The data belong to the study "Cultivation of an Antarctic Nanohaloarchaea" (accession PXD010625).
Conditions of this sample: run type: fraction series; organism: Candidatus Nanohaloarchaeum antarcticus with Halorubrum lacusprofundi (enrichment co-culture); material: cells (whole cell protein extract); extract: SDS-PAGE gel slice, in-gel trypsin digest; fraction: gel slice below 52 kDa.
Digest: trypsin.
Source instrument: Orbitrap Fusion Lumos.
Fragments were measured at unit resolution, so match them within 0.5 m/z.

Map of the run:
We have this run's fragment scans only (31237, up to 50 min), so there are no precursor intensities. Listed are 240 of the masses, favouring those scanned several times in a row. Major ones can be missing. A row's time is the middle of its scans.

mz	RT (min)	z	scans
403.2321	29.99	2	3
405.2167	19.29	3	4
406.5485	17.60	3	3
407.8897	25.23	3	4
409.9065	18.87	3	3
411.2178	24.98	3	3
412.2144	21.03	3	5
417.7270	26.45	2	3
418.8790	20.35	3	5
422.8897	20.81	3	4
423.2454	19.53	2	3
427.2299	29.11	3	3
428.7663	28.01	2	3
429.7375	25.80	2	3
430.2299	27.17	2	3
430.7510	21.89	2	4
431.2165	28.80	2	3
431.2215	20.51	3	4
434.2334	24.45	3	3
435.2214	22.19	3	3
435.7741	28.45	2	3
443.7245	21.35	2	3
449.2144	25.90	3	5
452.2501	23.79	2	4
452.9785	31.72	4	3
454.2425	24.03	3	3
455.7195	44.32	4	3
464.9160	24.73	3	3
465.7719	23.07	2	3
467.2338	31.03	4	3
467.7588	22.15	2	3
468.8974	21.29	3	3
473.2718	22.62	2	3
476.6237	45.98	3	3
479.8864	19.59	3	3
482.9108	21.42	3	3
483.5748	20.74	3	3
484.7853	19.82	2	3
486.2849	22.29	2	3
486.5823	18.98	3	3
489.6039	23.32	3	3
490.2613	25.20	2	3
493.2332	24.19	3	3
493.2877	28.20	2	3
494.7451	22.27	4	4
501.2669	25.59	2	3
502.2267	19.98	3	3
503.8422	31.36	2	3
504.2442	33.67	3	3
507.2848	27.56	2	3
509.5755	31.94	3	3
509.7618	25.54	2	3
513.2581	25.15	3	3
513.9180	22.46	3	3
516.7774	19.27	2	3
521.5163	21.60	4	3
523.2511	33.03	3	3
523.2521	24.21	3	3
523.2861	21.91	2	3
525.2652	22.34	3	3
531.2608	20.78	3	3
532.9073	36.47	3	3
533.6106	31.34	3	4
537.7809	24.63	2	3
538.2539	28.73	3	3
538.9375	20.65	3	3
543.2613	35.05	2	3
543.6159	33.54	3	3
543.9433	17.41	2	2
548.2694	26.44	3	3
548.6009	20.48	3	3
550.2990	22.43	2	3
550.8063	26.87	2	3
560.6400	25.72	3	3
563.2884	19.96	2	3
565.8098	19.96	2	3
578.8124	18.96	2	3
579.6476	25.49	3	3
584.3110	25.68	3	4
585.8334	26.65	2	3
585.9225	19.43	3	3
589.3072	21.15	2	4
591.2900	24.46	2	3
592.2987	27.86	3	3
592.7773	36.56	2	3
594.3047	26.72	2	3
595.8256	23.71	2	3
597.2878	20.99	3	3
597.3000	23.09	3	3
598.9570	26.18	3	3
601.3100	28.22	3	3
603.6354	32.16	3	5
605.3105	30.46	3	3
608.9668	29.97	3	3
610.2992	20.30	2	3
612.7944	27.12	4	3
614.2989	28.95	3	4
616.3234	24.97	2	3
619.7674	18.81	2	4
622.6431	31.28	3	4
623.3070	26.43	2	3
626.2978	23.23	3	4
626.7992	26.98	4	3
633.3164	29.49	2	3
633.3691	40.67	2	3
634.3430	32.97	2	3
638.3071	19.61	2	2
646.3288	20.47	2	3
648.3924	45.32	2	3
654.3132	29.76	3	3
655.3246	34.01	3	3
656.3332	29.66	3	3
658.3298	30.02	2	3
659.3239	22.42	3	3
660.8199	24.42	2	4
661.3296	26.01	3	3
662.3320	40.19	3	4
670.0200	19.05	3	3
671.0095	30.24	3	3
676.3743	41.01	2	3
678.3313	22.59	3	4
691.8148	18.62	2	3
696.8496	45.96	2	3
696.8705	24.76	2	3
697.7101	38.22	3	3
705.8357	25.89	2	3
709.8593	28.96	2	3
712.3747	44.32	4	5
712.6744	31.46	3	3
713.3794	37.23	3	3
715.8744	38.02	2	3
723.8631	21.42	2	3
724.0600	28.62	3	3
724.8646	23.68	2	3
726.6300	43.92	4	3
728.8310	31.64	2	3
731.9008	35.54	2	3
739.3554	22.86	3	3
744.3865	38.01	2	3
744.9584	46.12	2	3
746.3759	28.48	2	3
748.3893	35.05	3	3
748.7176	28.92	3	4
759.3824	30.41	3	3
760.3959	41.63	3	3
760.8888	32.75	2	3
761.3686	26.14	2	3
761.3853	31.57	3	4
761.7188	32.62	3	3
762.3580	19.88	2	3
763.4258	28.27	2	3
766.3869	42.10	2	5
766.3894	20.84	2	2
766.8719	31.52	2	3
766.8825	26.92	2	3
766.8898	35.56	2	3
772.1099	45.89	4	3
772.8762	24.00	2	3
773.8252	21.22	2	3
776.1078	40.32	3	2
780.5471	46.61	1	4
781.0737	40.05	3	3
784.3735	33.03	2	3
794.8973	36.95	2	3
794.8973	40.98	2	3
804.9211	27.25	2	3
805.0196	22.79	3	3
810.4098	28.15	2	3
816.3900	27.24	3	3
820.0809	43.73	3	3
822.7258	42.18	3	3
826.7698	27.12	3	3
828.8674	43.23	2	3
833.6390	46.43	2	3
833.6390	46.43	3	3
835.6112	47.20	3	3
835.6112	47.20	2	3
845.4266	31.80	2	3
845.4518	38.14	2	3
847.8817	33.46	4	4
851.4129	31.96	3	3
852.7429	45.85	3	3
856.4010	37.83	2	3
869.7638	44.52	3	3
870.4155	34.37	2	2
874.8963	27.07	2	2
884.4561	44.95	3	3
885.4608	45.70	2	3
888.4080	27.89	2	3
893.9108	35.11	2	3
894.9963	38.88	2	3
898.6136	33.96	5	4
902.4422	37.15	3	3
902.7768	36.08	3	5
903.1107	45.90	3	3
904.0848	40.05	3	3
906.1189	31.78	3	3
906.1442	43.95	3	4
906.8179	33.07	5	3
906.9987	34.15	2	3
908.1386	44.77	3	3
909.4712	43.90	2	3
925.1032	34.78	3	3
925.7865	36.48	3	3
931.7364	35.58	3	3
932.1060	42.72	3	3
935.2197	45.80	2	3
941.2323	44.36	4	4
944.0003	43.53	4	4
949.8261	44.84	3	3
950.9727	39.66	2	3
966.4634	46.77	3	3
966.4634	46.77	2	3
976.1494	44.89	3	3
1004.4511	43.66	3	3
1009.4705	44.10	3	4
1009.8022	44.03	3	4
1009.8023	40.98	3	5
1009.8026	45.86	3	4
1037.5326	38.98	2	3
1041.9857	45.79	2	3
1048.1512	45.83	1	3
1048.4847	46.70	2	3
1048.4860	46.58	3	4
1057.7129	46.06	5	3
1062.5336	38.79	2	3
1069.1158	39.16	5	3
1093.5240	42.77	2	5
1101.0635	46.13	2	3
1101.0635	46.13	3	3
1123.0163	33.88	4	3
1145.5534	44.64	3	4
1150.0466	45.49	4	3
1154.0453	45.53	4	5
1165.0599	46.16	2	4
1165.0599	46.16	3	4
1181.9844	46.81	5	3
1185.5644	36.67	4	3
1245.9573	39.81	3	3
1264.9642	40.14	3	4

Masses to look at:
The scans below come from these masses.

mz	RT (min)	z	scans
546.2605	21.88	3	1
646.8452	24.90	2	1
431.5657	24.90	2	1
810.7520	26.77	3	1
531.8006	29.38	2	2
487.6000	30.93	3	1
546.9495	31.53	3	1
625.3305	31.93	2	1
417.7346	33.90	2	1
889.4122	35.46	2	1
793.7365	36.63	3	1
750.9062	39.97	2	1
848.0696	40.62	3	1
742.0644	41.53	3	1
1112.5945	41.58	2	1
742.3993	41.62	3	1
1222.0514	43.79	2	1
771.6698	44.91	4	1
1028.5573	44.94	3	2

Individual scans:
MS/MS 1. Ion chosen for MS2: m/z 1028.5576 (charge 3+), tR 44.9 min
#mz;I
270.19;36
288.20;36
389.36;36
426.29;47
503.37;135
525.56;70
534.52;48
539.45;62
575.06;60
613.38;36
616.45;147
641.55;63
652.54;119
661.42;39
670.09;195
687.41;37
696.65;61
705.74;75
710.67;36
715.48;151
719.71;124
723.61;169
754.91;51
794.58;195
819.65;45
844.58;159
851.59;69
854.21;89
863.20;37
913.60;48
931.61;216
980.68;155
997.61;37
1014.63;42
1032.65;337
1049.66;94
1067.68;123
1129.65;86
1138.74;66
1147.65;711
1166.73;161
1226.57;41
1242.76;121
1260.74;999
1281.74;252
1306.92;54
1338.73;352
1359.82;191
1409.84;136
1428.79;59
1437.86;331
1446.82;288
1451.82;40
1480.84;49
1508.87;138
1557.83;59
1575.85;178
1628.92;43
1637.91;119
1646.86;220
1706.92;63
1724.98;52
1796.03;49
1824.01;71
Best hit: RVGLLLAAGESVDGVAESVIDTSEVINTLR - 0.99
Assigned peaks:
288.20: y2
389.36: y3
426.29: b4
503.37: y4
534.52: b11++
539.45: b5
616.45: y5
641.55: b13++
652.54: b6
670.09: b14++
710.67: b15-H2O++
715.48: y6
719.71: b15++
723.61: b7
754.91: b16++
794.58: b8
819.65: b17++
844.58: y7
851.59: b9
854.21: b18-H2O++
863.20: b18++
913.60: y8-H2O
931.61: y8
980.68: b10
1014.63: y9-H2O
1032.65: y9
1049.66: b11-H2O
1067.68: b11
1129.65: y10-H2O
1138.74: a12
1147.65: y10
1166.73: b12
1242.76: y11-H2O
1260.74: y11
1281.74: b13
1338.73: b14
1359.82: y12
1409.84: a15
1428.79: y13-H2O
1437.86: b15
1446.82: y13
1508.87: b16
1557.83: y14-H2O
1575.85: y14
1628.92: y15-H2O
1637.91: b17
1646.86: y15
1706.92: b18-H2O
1724.98: b18
1824.01: b19

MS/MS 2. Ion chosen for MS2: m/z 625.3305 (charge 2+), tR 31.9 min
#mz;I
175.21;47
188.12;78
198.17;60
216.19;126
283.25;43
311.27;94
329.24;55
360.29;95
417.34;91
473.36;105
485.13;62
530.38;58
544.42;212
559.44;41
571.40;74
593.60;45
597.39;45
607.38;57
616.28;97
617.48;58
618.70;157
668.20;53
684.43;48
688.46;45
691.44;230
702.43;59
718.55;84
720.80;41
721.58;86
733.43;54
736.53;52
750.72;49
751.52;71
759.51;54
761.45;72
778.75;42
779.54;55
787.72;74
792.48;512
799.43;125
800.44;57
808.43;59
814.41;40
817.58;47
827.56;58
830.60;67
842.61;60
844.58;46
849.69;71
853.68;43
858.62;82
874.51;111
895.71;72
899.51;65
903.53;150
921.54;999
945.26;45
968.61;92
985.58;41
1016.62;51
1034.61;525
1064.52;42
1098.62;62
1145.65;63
Best hit: NTIETFALGQR - 0.99
Assigned peaks:
175.21: y1
188.12: a2
198.17: b2-H2O
216.19: b2
311.27: b3-H2O
329.24: b3
360.29: y3
473.36: y4
544.42: y5
616.28: precursor-H2O++
688.46: b6-H2O
691.44: y6
759.51: b7-H2O
792.48: y7
903.53: y8-H2O
921.54: y8
1016.62: y9-H2O
1034.61: y9

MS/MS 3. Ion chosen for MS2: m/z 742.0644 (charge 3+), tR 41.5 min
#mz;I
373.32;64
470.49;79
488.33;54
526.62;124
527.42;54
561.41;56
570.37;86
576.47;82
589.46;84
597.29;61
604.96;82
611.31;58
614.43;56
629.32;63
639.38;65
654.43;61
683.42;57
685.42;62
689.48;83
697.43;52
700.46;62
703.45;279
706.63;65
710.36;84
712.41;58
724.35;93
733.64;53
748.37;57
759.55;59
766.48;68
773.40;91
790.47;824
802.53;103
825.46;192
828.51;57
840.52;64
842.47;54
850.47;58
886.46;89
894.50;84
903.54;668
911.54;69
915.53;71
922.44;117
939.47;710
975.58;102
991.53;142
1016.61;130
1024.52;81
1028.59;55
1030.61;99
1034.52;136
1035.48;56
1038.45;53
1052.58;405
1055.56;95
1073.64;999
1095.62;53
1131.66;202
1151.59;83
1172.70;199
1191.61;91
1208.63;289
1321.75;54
Best hit: LPVVDDADNLVGIISNTDVVR - 0.99
Assigned peaks:
373.32: y3
488.33: y4
526.62: b10++
576.47: b11++
589.46: y5
604.96: b12++
639.38: b6
685.42: y6-H2O
700.46: y13++
703.45: y6
710.36: b7
773.40: y7-NH3
790.47: y7
825.46: b8
886.46: y8-NH3
903.54: y8
922.44: b9-NH3
939.47: b9
1016.61: y9
1034.52: b10-H2O
1035.48: b10-H2O 13C
1052.58: b10
1073.64: y10
1151.59: b11
1172.70: y11
1191.61: b12-NH3
1208.63: b12
1321.75: b13

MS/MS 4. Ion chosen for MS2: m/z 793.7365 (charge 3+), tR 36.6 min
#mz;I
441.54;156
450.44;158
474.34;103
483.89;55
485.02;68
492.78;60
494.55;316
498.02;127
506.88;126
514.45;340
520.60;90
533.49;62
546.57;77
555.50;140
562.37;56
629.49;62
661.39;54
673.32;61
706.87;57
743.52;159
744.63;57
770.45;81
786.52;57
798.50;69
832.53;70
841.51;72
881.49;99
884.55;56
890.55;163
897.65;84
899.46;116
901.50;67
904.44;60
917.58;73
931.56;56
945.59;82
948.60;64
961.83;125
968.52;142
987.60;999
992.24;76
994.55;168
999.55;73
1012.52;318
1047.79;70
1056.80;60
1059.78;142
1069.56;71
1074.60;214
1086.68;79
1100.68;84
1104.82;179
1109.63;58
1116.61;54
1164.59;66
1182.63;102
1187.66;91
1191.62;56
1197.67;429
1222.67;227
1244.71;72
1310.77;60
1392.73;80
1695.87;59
Best hit: GIPESFAEHTLPIPFNDPQAAK - 0.99
Assigned peaks:
485.02: b9++
494.55: y9++
514.45: y5
629.49: y6
743.52: y7
744.63: y7 13C
890.55: y8
948.60: y17++
968.52: b9
987.60: y9
992.24: y18++
1047.79: y19-H2O++
1056.80: y19++
1069.56: b10
1100.68: y10
1164.59: b11-H2O
1182.63: b11
1197.67: y11
1310.77: y12
1392.73: b13

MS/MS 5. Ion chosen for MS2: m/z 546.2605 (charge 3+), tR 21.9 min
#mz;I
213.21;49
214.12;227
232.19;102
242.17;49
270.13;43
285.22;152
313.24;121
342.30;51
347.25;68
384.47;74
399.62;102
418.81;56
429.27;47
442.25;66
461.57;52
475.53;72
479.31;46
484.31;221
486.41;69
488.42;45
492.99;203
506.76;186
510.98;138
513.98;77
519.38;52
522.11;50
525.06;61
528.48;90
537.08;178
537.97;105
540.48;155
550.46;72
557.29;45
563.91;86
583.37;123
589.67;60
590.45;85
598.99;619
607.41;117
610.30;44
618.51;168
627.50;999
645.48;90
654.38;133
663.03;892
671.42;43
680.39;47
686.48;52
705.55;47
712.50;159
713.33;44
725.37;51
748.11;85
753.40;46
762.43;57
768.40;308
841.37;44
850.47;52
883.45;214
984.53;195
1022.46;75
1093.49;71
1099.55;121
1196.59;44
Best hit: AAAVAGPDTDGQVHDGR - 0.99
Assigned peaks:
214.12: b3
232.19: y2
285.22: a4
313.24: b4
347.25: y3
399.62: y11+++
484.31: y4
492.99: y9++
540.48: precursor-H2O+++
550.46: y10++
583.37: y5
598.99: y11++
618.51: y12-H2O++
627.50: y12++
663.03: y13++
712.50: y14++
748.11: y15++
768.40: y7
883.45: y8
984.53: y9
1099.55: y10
1196.59: y11

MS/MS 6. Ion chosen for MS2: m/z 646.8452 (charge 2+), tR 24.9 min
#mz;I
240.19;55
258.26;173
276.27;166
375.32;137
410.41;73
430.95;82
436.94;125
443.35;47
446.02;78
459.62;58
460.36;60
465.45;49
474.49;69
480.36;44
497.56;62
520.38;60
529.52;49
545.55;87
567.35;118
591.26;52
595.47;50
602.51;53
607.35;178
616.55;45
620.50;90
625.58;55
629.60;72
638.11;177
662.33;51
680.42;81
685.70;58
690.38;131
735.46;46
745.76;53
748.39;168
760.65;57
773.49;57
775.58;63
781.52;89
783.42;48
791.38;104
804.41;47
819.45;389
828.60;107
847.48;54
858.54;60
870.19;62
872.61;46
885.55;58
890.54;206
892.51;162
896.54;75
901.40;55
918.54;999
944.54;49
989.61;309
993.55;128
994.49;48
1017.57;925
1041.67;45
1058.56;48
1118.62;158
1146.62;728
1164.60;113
Best hit: AYERVEAVVEK - 0.99
Assigned peaks:
258.26: y2-H2O
276.27: y2
375.32: y3
465.45: y8++
474.49: y4
520.38: b4
545.55: y5
638.11: precursor-H2O++
748.39: b6
773.49: y7
819.45: b7
890.54: a8
901.40: b8-NH3
918.54: b8
989.61: a9
1017.57: b9
1041.67: y9-NH3
1058.56: y9
1118.62: a10
1146.62: b10

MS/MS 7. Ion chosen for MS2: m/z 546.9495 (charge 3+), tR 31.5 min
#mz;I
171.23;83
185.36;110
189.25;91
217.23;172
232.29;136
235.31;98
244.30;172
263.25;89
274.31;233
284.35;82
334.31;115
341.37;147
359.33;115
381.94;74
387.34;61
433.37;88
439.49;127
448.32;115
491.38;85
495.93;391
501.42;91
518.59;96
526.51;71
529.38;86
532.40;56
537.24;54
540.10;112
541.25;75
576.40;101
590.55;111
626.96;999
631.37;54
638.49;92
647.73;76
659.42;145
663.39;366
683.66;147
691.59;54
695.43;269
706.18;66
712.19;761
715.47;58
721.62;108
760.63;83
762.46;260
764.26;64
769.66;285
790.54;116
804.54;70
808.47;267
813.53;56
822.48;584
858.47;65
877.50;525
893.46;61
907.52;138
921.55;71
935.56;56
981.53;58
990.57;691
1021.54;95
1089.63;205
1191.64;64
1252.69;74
Best hit: TDGLYVLDVSKTDGR - 0.99
Assigned peaks:
217.23: b2
232.29: y2
274.31: b3
387.34: b4
439.49: y8++ or b8++
448.32: y4
495.93: y9++
576.40: y5
626.96: y11++
631.37: b6-H2O
663.39: y6
683.66: y12++
695.43: b13-H2O++
712.19: y13++
760.63: y14-H2O++
762.46: y7 or b7
769.66: y14++
877.50: y8 or b8
990.57: y9
1089.63: y10
1191.64: b11
1252.69: y11

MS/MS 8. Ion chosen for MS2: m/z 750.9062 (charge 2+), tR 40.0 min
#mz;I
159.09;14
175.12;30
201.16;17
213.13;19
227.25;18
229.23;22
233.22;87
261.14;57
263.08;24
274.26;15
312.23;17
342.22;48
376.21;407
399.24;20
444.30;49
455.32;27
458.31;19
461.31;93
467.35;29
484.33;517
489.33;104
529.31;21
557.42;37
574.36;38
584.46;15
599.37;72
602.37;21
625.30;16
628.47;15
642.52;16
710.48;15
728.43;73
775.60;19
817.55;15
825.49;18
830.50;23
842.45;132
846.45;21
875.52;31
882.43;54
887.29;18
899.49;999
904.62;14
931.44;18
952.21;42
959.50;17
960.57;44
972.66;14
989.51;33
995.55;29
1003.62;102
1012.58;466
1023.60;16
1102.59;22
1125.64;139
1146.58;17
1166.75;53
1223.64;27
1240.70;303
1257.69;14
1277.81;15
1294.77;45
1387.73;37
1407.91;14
Best hit: LFDLLGNEDPLVR - 0.99
Assigned peaks:
175.12: y1
233.22: a2
261.14: b2
376.21: b3
461.31: a4
467.35: y4-NH3
484.33: y4
489.33: b4
574.36: a5
599.37: y5
602.37: b5
728.43: y6
842.45: y7
882.43: y8-NH3
899.49: y8
989.51: a9
995.55: y9-NH3
1012.58: y9
1125.64: y10
1223.64: y11-NH3
1240.70: y11
1387.73: y12

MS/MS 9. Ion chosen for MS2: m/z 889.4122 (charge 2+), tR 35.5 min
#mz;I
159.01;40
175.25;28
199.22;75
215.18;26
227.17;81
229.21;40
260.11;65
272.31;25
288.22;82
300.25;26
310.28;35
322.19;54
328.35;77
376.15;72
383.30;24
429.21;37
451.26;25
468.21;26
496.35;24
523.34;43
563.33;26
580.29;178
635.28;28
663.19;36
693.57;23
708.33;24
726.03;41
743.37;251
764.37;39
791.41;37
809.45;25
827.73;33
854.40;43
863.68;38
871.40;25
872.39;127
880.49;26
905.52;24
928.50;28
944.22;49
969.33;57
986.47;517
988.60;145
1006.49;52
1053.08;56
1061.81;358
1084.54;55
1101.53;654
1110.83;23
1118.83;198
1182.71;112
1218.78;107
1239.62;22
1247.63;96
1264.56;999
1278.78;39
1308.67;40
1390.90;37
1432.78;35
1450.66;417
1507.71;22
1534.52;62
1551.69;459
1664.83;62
Best hit: ILTWYDNEYGFSNR - 0.99
Assigned peaks:
159.01: immonium W
175.25: y1
199.22: a2
227.17: b2
300.25: a3
310.28: b3-H2O
328.35: b3
376.15: y3
496.35: b4-H2O
523.34: y4
563.33: y5-NH3
580.29: y5
726.03: y11++
743.37: y6
764.37: a6
854.40: y7-H2O
872.39: y7
880.49: precursor-H2O++
986.47: y8
1084.54: y9-NH3
1101.53: y9
1247.63: y10-NH3
1264.56: y10
1450.66: y11
1551.69: y12
1664.83: y13

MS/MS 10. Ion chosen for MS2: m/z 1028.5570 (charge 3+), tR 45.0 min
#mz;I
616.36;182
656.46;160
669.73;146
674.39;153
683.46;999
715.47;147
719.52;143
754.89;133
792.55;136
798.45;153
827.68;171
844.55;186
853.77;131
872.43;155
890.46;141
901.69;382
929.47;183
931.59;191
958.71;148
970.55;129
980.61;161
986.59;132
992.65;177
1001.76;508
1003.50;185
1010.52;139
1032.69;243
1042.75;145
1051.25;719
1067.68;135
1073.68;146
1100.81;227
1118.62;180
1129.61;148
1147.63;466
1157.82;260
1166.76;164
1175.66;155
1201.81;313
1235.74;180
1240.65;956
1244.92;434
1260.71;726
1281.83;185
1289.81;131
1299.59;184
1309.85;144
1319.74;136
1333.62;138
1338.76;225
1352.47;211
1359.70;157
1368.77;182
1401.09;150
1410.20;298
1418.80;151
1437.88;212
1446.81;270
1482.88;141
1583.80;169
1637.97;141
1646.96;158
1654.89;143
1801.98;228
Same precursor as scan 1 and at about the same time. Shared peaks include that scan's y7, y8, y9, y10, y11, y12, y13 and y15.
Best hit: RVGLLLAAGESVDGVAESVIDTSEVINTLR - 0.99
Assigned peaks:
616.36: y5
715.47: y6
719.52: b15++
754.89: b16++
844.55: y7
901.69: y17++
931.59: y8
980.61: b10
1032.69: y9
1067.68: b11
1129.61: y10-H2O
1147.63: y10
1166.76: b12
1260.71: y11
1281.83: b13
1338.76: b14
1359.70: y12
1437.88: b15
1446.81: y13
1637.97: b17
1646.96: y15

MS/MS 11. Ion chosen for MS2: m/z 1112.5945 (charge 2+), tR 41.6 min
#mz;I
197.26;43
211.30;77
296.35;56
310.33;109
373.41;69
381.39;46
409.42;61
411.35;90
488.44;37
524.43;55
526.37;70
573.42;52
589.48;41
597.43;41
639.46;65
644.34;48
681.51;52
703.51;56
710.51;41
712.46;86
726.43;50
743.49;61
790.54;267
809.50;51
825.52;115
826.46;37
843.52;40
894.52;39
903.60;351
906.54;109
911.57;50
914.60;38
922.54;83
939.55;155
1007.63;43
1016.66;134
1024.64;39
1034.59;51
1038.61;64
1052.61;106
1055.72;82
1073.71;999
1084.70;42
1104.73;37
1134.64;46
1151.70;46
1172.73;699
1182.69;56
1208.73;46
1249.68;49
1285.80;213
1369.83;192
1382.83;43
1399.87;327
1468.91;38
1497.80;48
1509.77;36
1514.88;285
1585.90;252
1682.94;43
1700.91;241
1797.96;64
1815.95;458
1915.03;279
Same neutral mass as scan 3, in a different charge state and at about the same time. Recurring here: that scan's y4, y5, y6, y7, y8, y9, y10 and y11.
Best hit: LPVVDDADNLVGIISNTDVVR - 0.99
Assigned peaks:
211.30: b2
310.33: b3
373.41: y3
381.39: a4
409.42: b4
488.44: y4
524.43: b5
589.48: y5
639.46: b6
703.51: y6
710.51: b7
790.54: y7
825.52: b8
826.46: b8 13C
903.60: y8
911.57: a9
922.54: b9-NH3
939.55: b9
1007.63: y19++
1016.66: y9
1024.64: a10
1034.59: b10-H2O
1052.61: b10
1055.72: y10-H2O
1073.71: y10
1134.64: b11-NH3
1151.70: b11
1172.73: y11
1208.73: b12
1285.80: y12
1382.83: y13-NH3
1399.87: y13
1497.80: y14-NH3
1514.88: y14
1585.90: y15
1682.94: y16-H2O
1700.91: y16
1797.96: y17-H2O
1815.95: y17
1915.03: y18

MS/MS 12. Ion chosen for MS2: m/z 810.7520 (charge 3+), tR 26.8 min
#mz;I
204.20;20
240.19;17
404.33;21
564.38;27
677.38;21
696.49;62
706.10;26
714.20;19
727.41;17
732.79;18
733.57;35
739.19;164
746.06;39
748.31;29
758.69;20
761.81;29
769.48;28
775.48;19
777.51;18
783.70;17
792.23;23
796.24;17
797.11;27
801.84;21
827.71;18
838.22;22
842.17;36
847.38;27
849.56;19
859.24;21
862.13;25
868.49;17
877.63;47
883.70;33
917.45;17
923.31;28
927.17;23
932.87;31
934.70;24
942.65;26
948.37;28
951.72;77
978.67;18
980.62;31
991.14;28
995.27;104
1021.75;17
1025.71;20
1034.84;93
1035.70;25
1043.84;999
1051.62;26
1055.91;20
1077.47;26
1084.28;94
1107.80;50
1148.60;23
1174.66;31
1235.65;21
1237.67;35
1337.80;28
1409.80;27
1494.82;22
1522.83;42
Best hit: SEKPSGGAGLRGQVAGETALC[+57.0215]TVGK - 0.99
Assigned peaks:
404.33: y4
564.38: y5
677.38: y6
739.19: y23+++
748.31: y7
842.17: b18++
859.24: y17++
877.63: b19++
923.31: y19++
951.72: y20++
995.27: y21++
1034.84: y22-H2O++
1043.84: y22++
1107.80: y23++

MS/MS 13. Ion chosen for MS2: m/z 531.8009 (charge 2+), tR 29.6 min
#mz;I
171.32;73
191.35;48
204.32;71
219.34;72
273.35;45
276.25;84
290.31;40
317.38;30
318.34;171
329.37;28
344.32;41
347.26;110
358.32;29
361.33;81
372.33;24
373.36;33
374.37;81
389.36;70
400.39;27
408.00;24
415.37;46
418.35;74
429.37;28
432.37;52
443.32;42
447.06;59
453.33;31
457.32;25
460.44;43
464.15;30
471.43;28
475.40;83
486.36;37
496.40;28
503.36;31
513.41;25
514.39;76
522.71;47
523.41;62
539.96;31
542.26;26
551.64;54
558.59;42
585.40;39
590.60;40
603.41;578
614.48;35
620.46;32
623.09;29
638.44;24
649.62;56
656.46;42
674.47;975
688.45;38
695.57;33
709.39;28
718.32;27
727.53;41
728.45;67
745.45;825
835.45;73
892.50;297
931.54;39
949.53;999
Best hit: LGFAAAGTGIGK - 0.99
Assigned peaks:
171.32: b2
204.32: y2
290.31: a3
317.38: y3
318.34: b3
361.33: a4
374.37: y4
389.36: b4
432.37: a5
460.44: b5
475.40: y5
513.41: b6-H2O
585.40: y7-H2O
603.41: y7
656.46: y8-H2O
674.47: y8
727.53: y9-H2O
745.45: y9
892.50: y10
931.54: y11-H2O
949.53: y11

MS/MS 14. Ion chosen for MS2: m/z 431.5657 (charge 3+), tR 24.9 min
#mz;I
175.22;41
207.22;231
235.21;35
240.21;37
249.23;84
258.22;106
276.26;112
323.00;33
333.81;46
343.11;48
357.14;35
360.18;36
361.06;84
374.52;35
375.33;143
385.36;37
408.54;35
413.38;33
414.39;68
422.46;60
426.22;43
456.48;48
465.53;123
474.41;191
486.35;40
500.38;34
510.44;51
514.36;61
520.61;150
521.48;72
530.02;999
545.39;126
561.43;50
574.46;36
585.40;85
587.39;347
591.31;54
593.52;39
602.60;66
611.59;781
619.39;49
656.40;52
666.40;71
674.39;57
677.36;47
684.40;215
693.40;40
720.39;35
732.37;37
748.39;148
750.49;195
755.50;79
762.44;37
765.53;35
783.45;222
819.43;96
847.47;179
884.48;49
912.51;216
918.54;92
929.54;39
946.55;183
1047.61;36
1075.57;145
Same neutral mass as scan 6, at another charge and at about the same time. The peaks in common include scan 6's b6, b7, b8, y2, y3, y4, y5 and y8++.
Best hit: AYERVEAVVEK - 0.99
Assigned peaks:
207.22: a2
235.21: b2
258.22: y2-H2O
276.26: y2
375.33: y3
465.53: y8++
474.41: y4
530.02: y9++
545.39: y5
611.59: y10++
619.39: b5
656.40: y6-H2O
674.39: y6
748.39: b6
755.50: y7-H2O
819.43: b7
918.54: b8
929.54: y8

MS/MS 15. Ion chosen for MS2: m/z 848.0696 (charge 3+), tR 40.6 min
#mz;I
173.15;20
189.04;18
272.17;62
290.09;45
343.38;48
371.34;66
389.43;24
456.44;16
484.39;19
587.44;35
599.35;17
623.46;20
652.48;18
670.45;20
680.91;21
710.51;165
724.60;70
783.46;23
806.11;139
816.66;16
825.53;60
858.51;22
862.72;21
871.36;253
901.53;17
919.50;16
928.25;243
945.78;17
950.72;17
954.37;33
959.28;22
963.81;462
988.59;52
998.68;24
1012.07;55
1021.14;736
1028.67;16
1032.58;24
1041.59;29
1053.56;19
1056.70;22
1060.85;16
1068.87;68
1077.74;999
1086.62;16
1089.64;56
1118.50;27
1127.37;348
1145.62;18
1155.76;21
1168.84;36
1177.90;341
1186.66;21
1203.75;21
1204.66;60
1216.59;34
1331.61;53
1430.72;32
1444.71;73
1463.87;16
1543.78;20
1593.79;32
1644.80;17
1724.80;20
Best hit: GMTVLDALMYSRDTYDSSLTFR - 0.99
Assigned peaks:
272.17: b3-H2O
290.09: b3
371.34: b4-H2O
389.43: b4
623.46: y5
680.91: y11++
710.51: y6
724.60: y12++
783.46: b8-H2O
806.11: y13++
825.53: y7
871.36: y14++
928.25: y15++
963.81: y16++
988.59: y8
1012.07: y17-H2O++
1021.14: y17++
1077.74: y18++
1089.64: y9
1127.37: y19++
1168.84: y20-H2O++
1177.90: y20++
1186.66: y10-H2O
1204.66: y10
1430.72: y12-NH3
1593.79: y13-NH3

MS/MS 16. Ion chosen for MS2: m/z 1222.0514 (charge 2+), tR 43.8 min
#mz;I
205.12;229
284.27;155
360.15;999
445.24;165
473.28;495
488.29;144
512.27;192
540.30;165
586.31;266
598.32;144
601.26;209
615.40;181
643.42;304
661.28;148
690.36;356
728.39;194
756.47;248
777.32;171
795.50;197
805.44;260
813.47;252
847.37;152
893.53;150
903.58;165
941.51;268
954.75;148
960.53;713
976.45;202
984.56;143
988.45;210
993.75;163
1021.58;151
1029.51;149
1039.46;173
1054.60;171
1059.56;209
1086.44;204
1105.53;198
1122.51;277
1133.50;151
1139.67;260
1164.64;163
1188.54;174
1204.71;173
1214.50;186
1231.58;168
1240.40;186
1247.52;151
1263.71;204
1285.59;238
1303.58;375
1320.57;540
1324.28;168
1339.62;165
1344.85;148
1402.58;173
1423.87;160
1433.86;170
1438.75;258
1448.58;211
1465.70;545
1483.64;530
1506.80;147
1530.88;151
Best hit: VVYEQADDNDNGYPFDLLGLGE - 0.90
Assigned peaks:
205.12: y2
473.28: b4-H2O
488.29: y5
601.26: b5-H2O or y6
690.36: b6
777.32: a7
805.44: b7
960.53: y9
1303.58: b12-NH3
1320.57: b12
1465.70: b13-H2O
1483.64: b13

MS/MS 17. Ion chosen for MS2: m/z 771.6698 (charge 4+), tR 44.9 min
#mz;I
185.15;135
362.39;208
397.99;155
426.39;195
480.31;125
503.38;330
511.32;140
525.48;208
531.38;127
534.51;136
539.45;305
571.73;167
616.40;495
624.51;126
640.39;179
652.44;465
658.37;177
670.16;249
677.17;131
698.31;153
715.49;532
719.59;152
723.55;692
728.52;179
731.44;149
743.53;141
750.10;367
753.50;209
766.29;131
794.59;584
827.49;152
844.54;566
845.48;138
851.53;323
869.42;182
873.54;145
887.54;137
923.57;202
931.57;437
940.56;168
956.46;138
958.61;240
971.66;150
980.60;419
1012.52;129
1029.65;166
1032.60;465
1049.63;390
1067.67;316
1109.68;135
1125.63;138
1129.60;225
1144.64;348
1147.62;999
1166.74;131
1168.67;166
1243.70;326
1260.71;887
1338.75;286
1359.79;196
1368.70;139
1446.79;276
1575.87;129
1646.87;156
Same neutral mass as scan 1, in a different charge state and at about the same time. Shared peaks include that scan's y8, y9, y10, y11, y12, y13, y14 and y15.
Best hit: RVGLLLAAGESVDGVAESVIDTSEVINTLR - 0.99
Assigned peaks:
362.39: b7++
397.99: b8++
426.39: b4 or b9++
503.38: y4
534.51: b11++
539.45: b5
616.40: y5
624.51: a6
652.44: b6
670.16: b14++
715.49: y6
719.59: b15++
723.55: b7
794.59: b8
827.49: y7-NH3
844.54: y7
845.48: y7 13C
851.53: b9
873.54: y16++
931.57: y8
980.60: b10
1032.60: y9
1049.63: b11-H2O
1067.67: b11
1129.60: y10-H2O
1147.62: y10
1166.74: b12
1243.70: y11-NH3
1260.71: y11
1338.75: b14
1359.79: y12
1446.79: y13
1575.87: y14
1646.87: y15

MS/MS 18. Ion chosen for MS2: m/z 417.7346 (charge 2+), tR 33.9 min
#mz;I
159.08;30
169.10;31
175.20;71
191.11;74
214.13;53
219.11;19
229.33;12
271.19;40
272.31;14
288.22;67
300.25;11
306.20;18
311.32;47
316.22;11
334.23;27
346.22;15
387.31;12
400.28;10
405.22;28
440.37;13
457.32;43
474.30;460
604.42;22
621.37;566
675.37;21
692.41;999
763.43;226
Best hit: AAAFWLR - 0.99
Assigned peaks:
159.08: immonium W
175.20: y1
214.13: b3
271.19: y2-NH3
288.22: y2
311.32: y4++
457.32: y3-NH3
474.30: y3
604.42: y4-NH3
621.37: y4
675.37: y5-NH3
692.41: y5
763.43: y6

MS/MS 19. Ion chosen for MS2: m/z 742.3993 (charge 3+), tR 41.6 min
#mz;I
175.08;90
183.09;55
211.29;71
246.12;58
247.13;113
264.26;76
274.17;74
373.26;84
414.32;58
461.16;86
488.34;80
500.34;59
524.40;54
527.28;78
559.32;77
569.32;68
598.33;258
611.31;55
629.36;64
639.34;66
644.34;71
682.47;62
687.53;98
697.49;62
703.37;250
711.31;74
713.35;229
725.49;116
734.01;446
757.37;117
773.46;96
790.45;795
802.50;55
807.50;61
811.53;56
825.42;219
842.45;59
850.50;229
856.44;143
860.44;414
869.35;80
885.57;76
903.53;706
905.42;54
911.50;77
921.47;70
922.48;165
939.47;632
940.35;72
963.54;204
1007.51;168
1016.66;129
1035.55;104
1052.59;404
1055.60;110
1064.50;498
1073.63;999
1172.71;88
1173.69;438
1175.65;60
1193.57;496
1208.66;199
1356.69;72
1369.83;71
Best hit: LPVVDDADNLVGIISNTDVVR as its M+1 isotope - 0.99
Assigned peaks:
175.08: y1
183.09: a2
211.29: b2
274.17: y2
373.26: y3
488.34: y4
524.40: b5
639.34: b6
682.47: a7
703.37: y6
773.46: y7-NH3
790.45: y7
807.50: b8-H2O
825.42: b8
860.44: b17-H2O++
885.57: y8-H2O
903.53: y8
911.50: a9
921.47: b9-H2O
922.48: b9-NH3
939.47: b9
940.35: b9 13C
1007.51: y19++
1016.66: y9
1035.55: b10-NH3
1052.59: b10
1055.60: y10-H2O
1073.63: y10
1172.71: y11
1208.66: b12

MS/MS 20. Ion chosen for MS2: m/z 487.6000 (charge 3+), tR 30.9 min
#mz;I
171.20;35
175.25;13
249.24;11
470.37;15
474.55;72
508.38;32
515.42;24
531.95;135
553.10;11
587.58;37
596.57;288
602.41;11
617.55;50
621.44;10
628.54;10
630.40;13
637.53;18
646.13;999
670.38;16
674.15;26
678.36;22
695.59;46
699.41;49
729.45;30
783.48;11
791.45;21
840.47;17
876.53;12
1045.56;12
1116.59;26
Best hit: AVVEDRLGIGFER - 0.99
Assigned peaks:
171.20: b2
474.55: y8++
508.38: y4
531.95: y9++
596.57: y10++
646.13: y11++
670.38: b6
678.36: y6
695.59: y12++
783.48: b7
791.45: y7
840.47: b8

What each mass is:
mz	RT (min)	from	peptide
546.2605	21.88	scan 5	AAAVAGPDTDGQVHDGR
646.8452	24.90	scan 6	AYERVEAVVEK
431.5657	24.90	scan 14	AYERVEAVVEK
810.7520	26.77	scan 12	SEKPSGGAGLRGQVAGETALC[+57.0215]TVGK
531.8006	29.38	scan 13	LGFAAAGTGIGK
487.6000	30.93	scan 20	AVVEDRLGIGFER
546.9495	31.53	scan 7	TDGLYVLDVSKTDGR
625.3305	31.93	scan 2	NTIETFALGQR
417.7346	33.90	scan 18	AAAFWLR
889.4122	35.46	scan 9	ILTWYDNEYGFSNR
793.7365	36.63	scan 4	GIPESFAEHTLPIPFNDPQAAK
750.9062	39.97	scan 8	LFDLLGNEDPLVR
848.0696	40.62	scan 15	GMTVLDALMYSRDTYDSSLTFR
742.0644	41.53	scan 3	LPVVDDADNLVGIISNTDVVR
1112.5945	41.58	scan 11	LPVVDDADNLVGIISNTDVVR
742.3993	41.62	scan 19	LPVVDDADNLVGIISNTDVVR as its M+1 isotope
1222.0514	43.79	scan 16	VVYEQADDNDNGYPFDLLGLGE
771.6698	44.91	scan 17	RVGLLLAAGESVDGVAESVIDTSEVINTLR
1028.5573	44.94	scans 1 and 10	RVGLLLAAGESVDGVAESVIDTSEVINTLR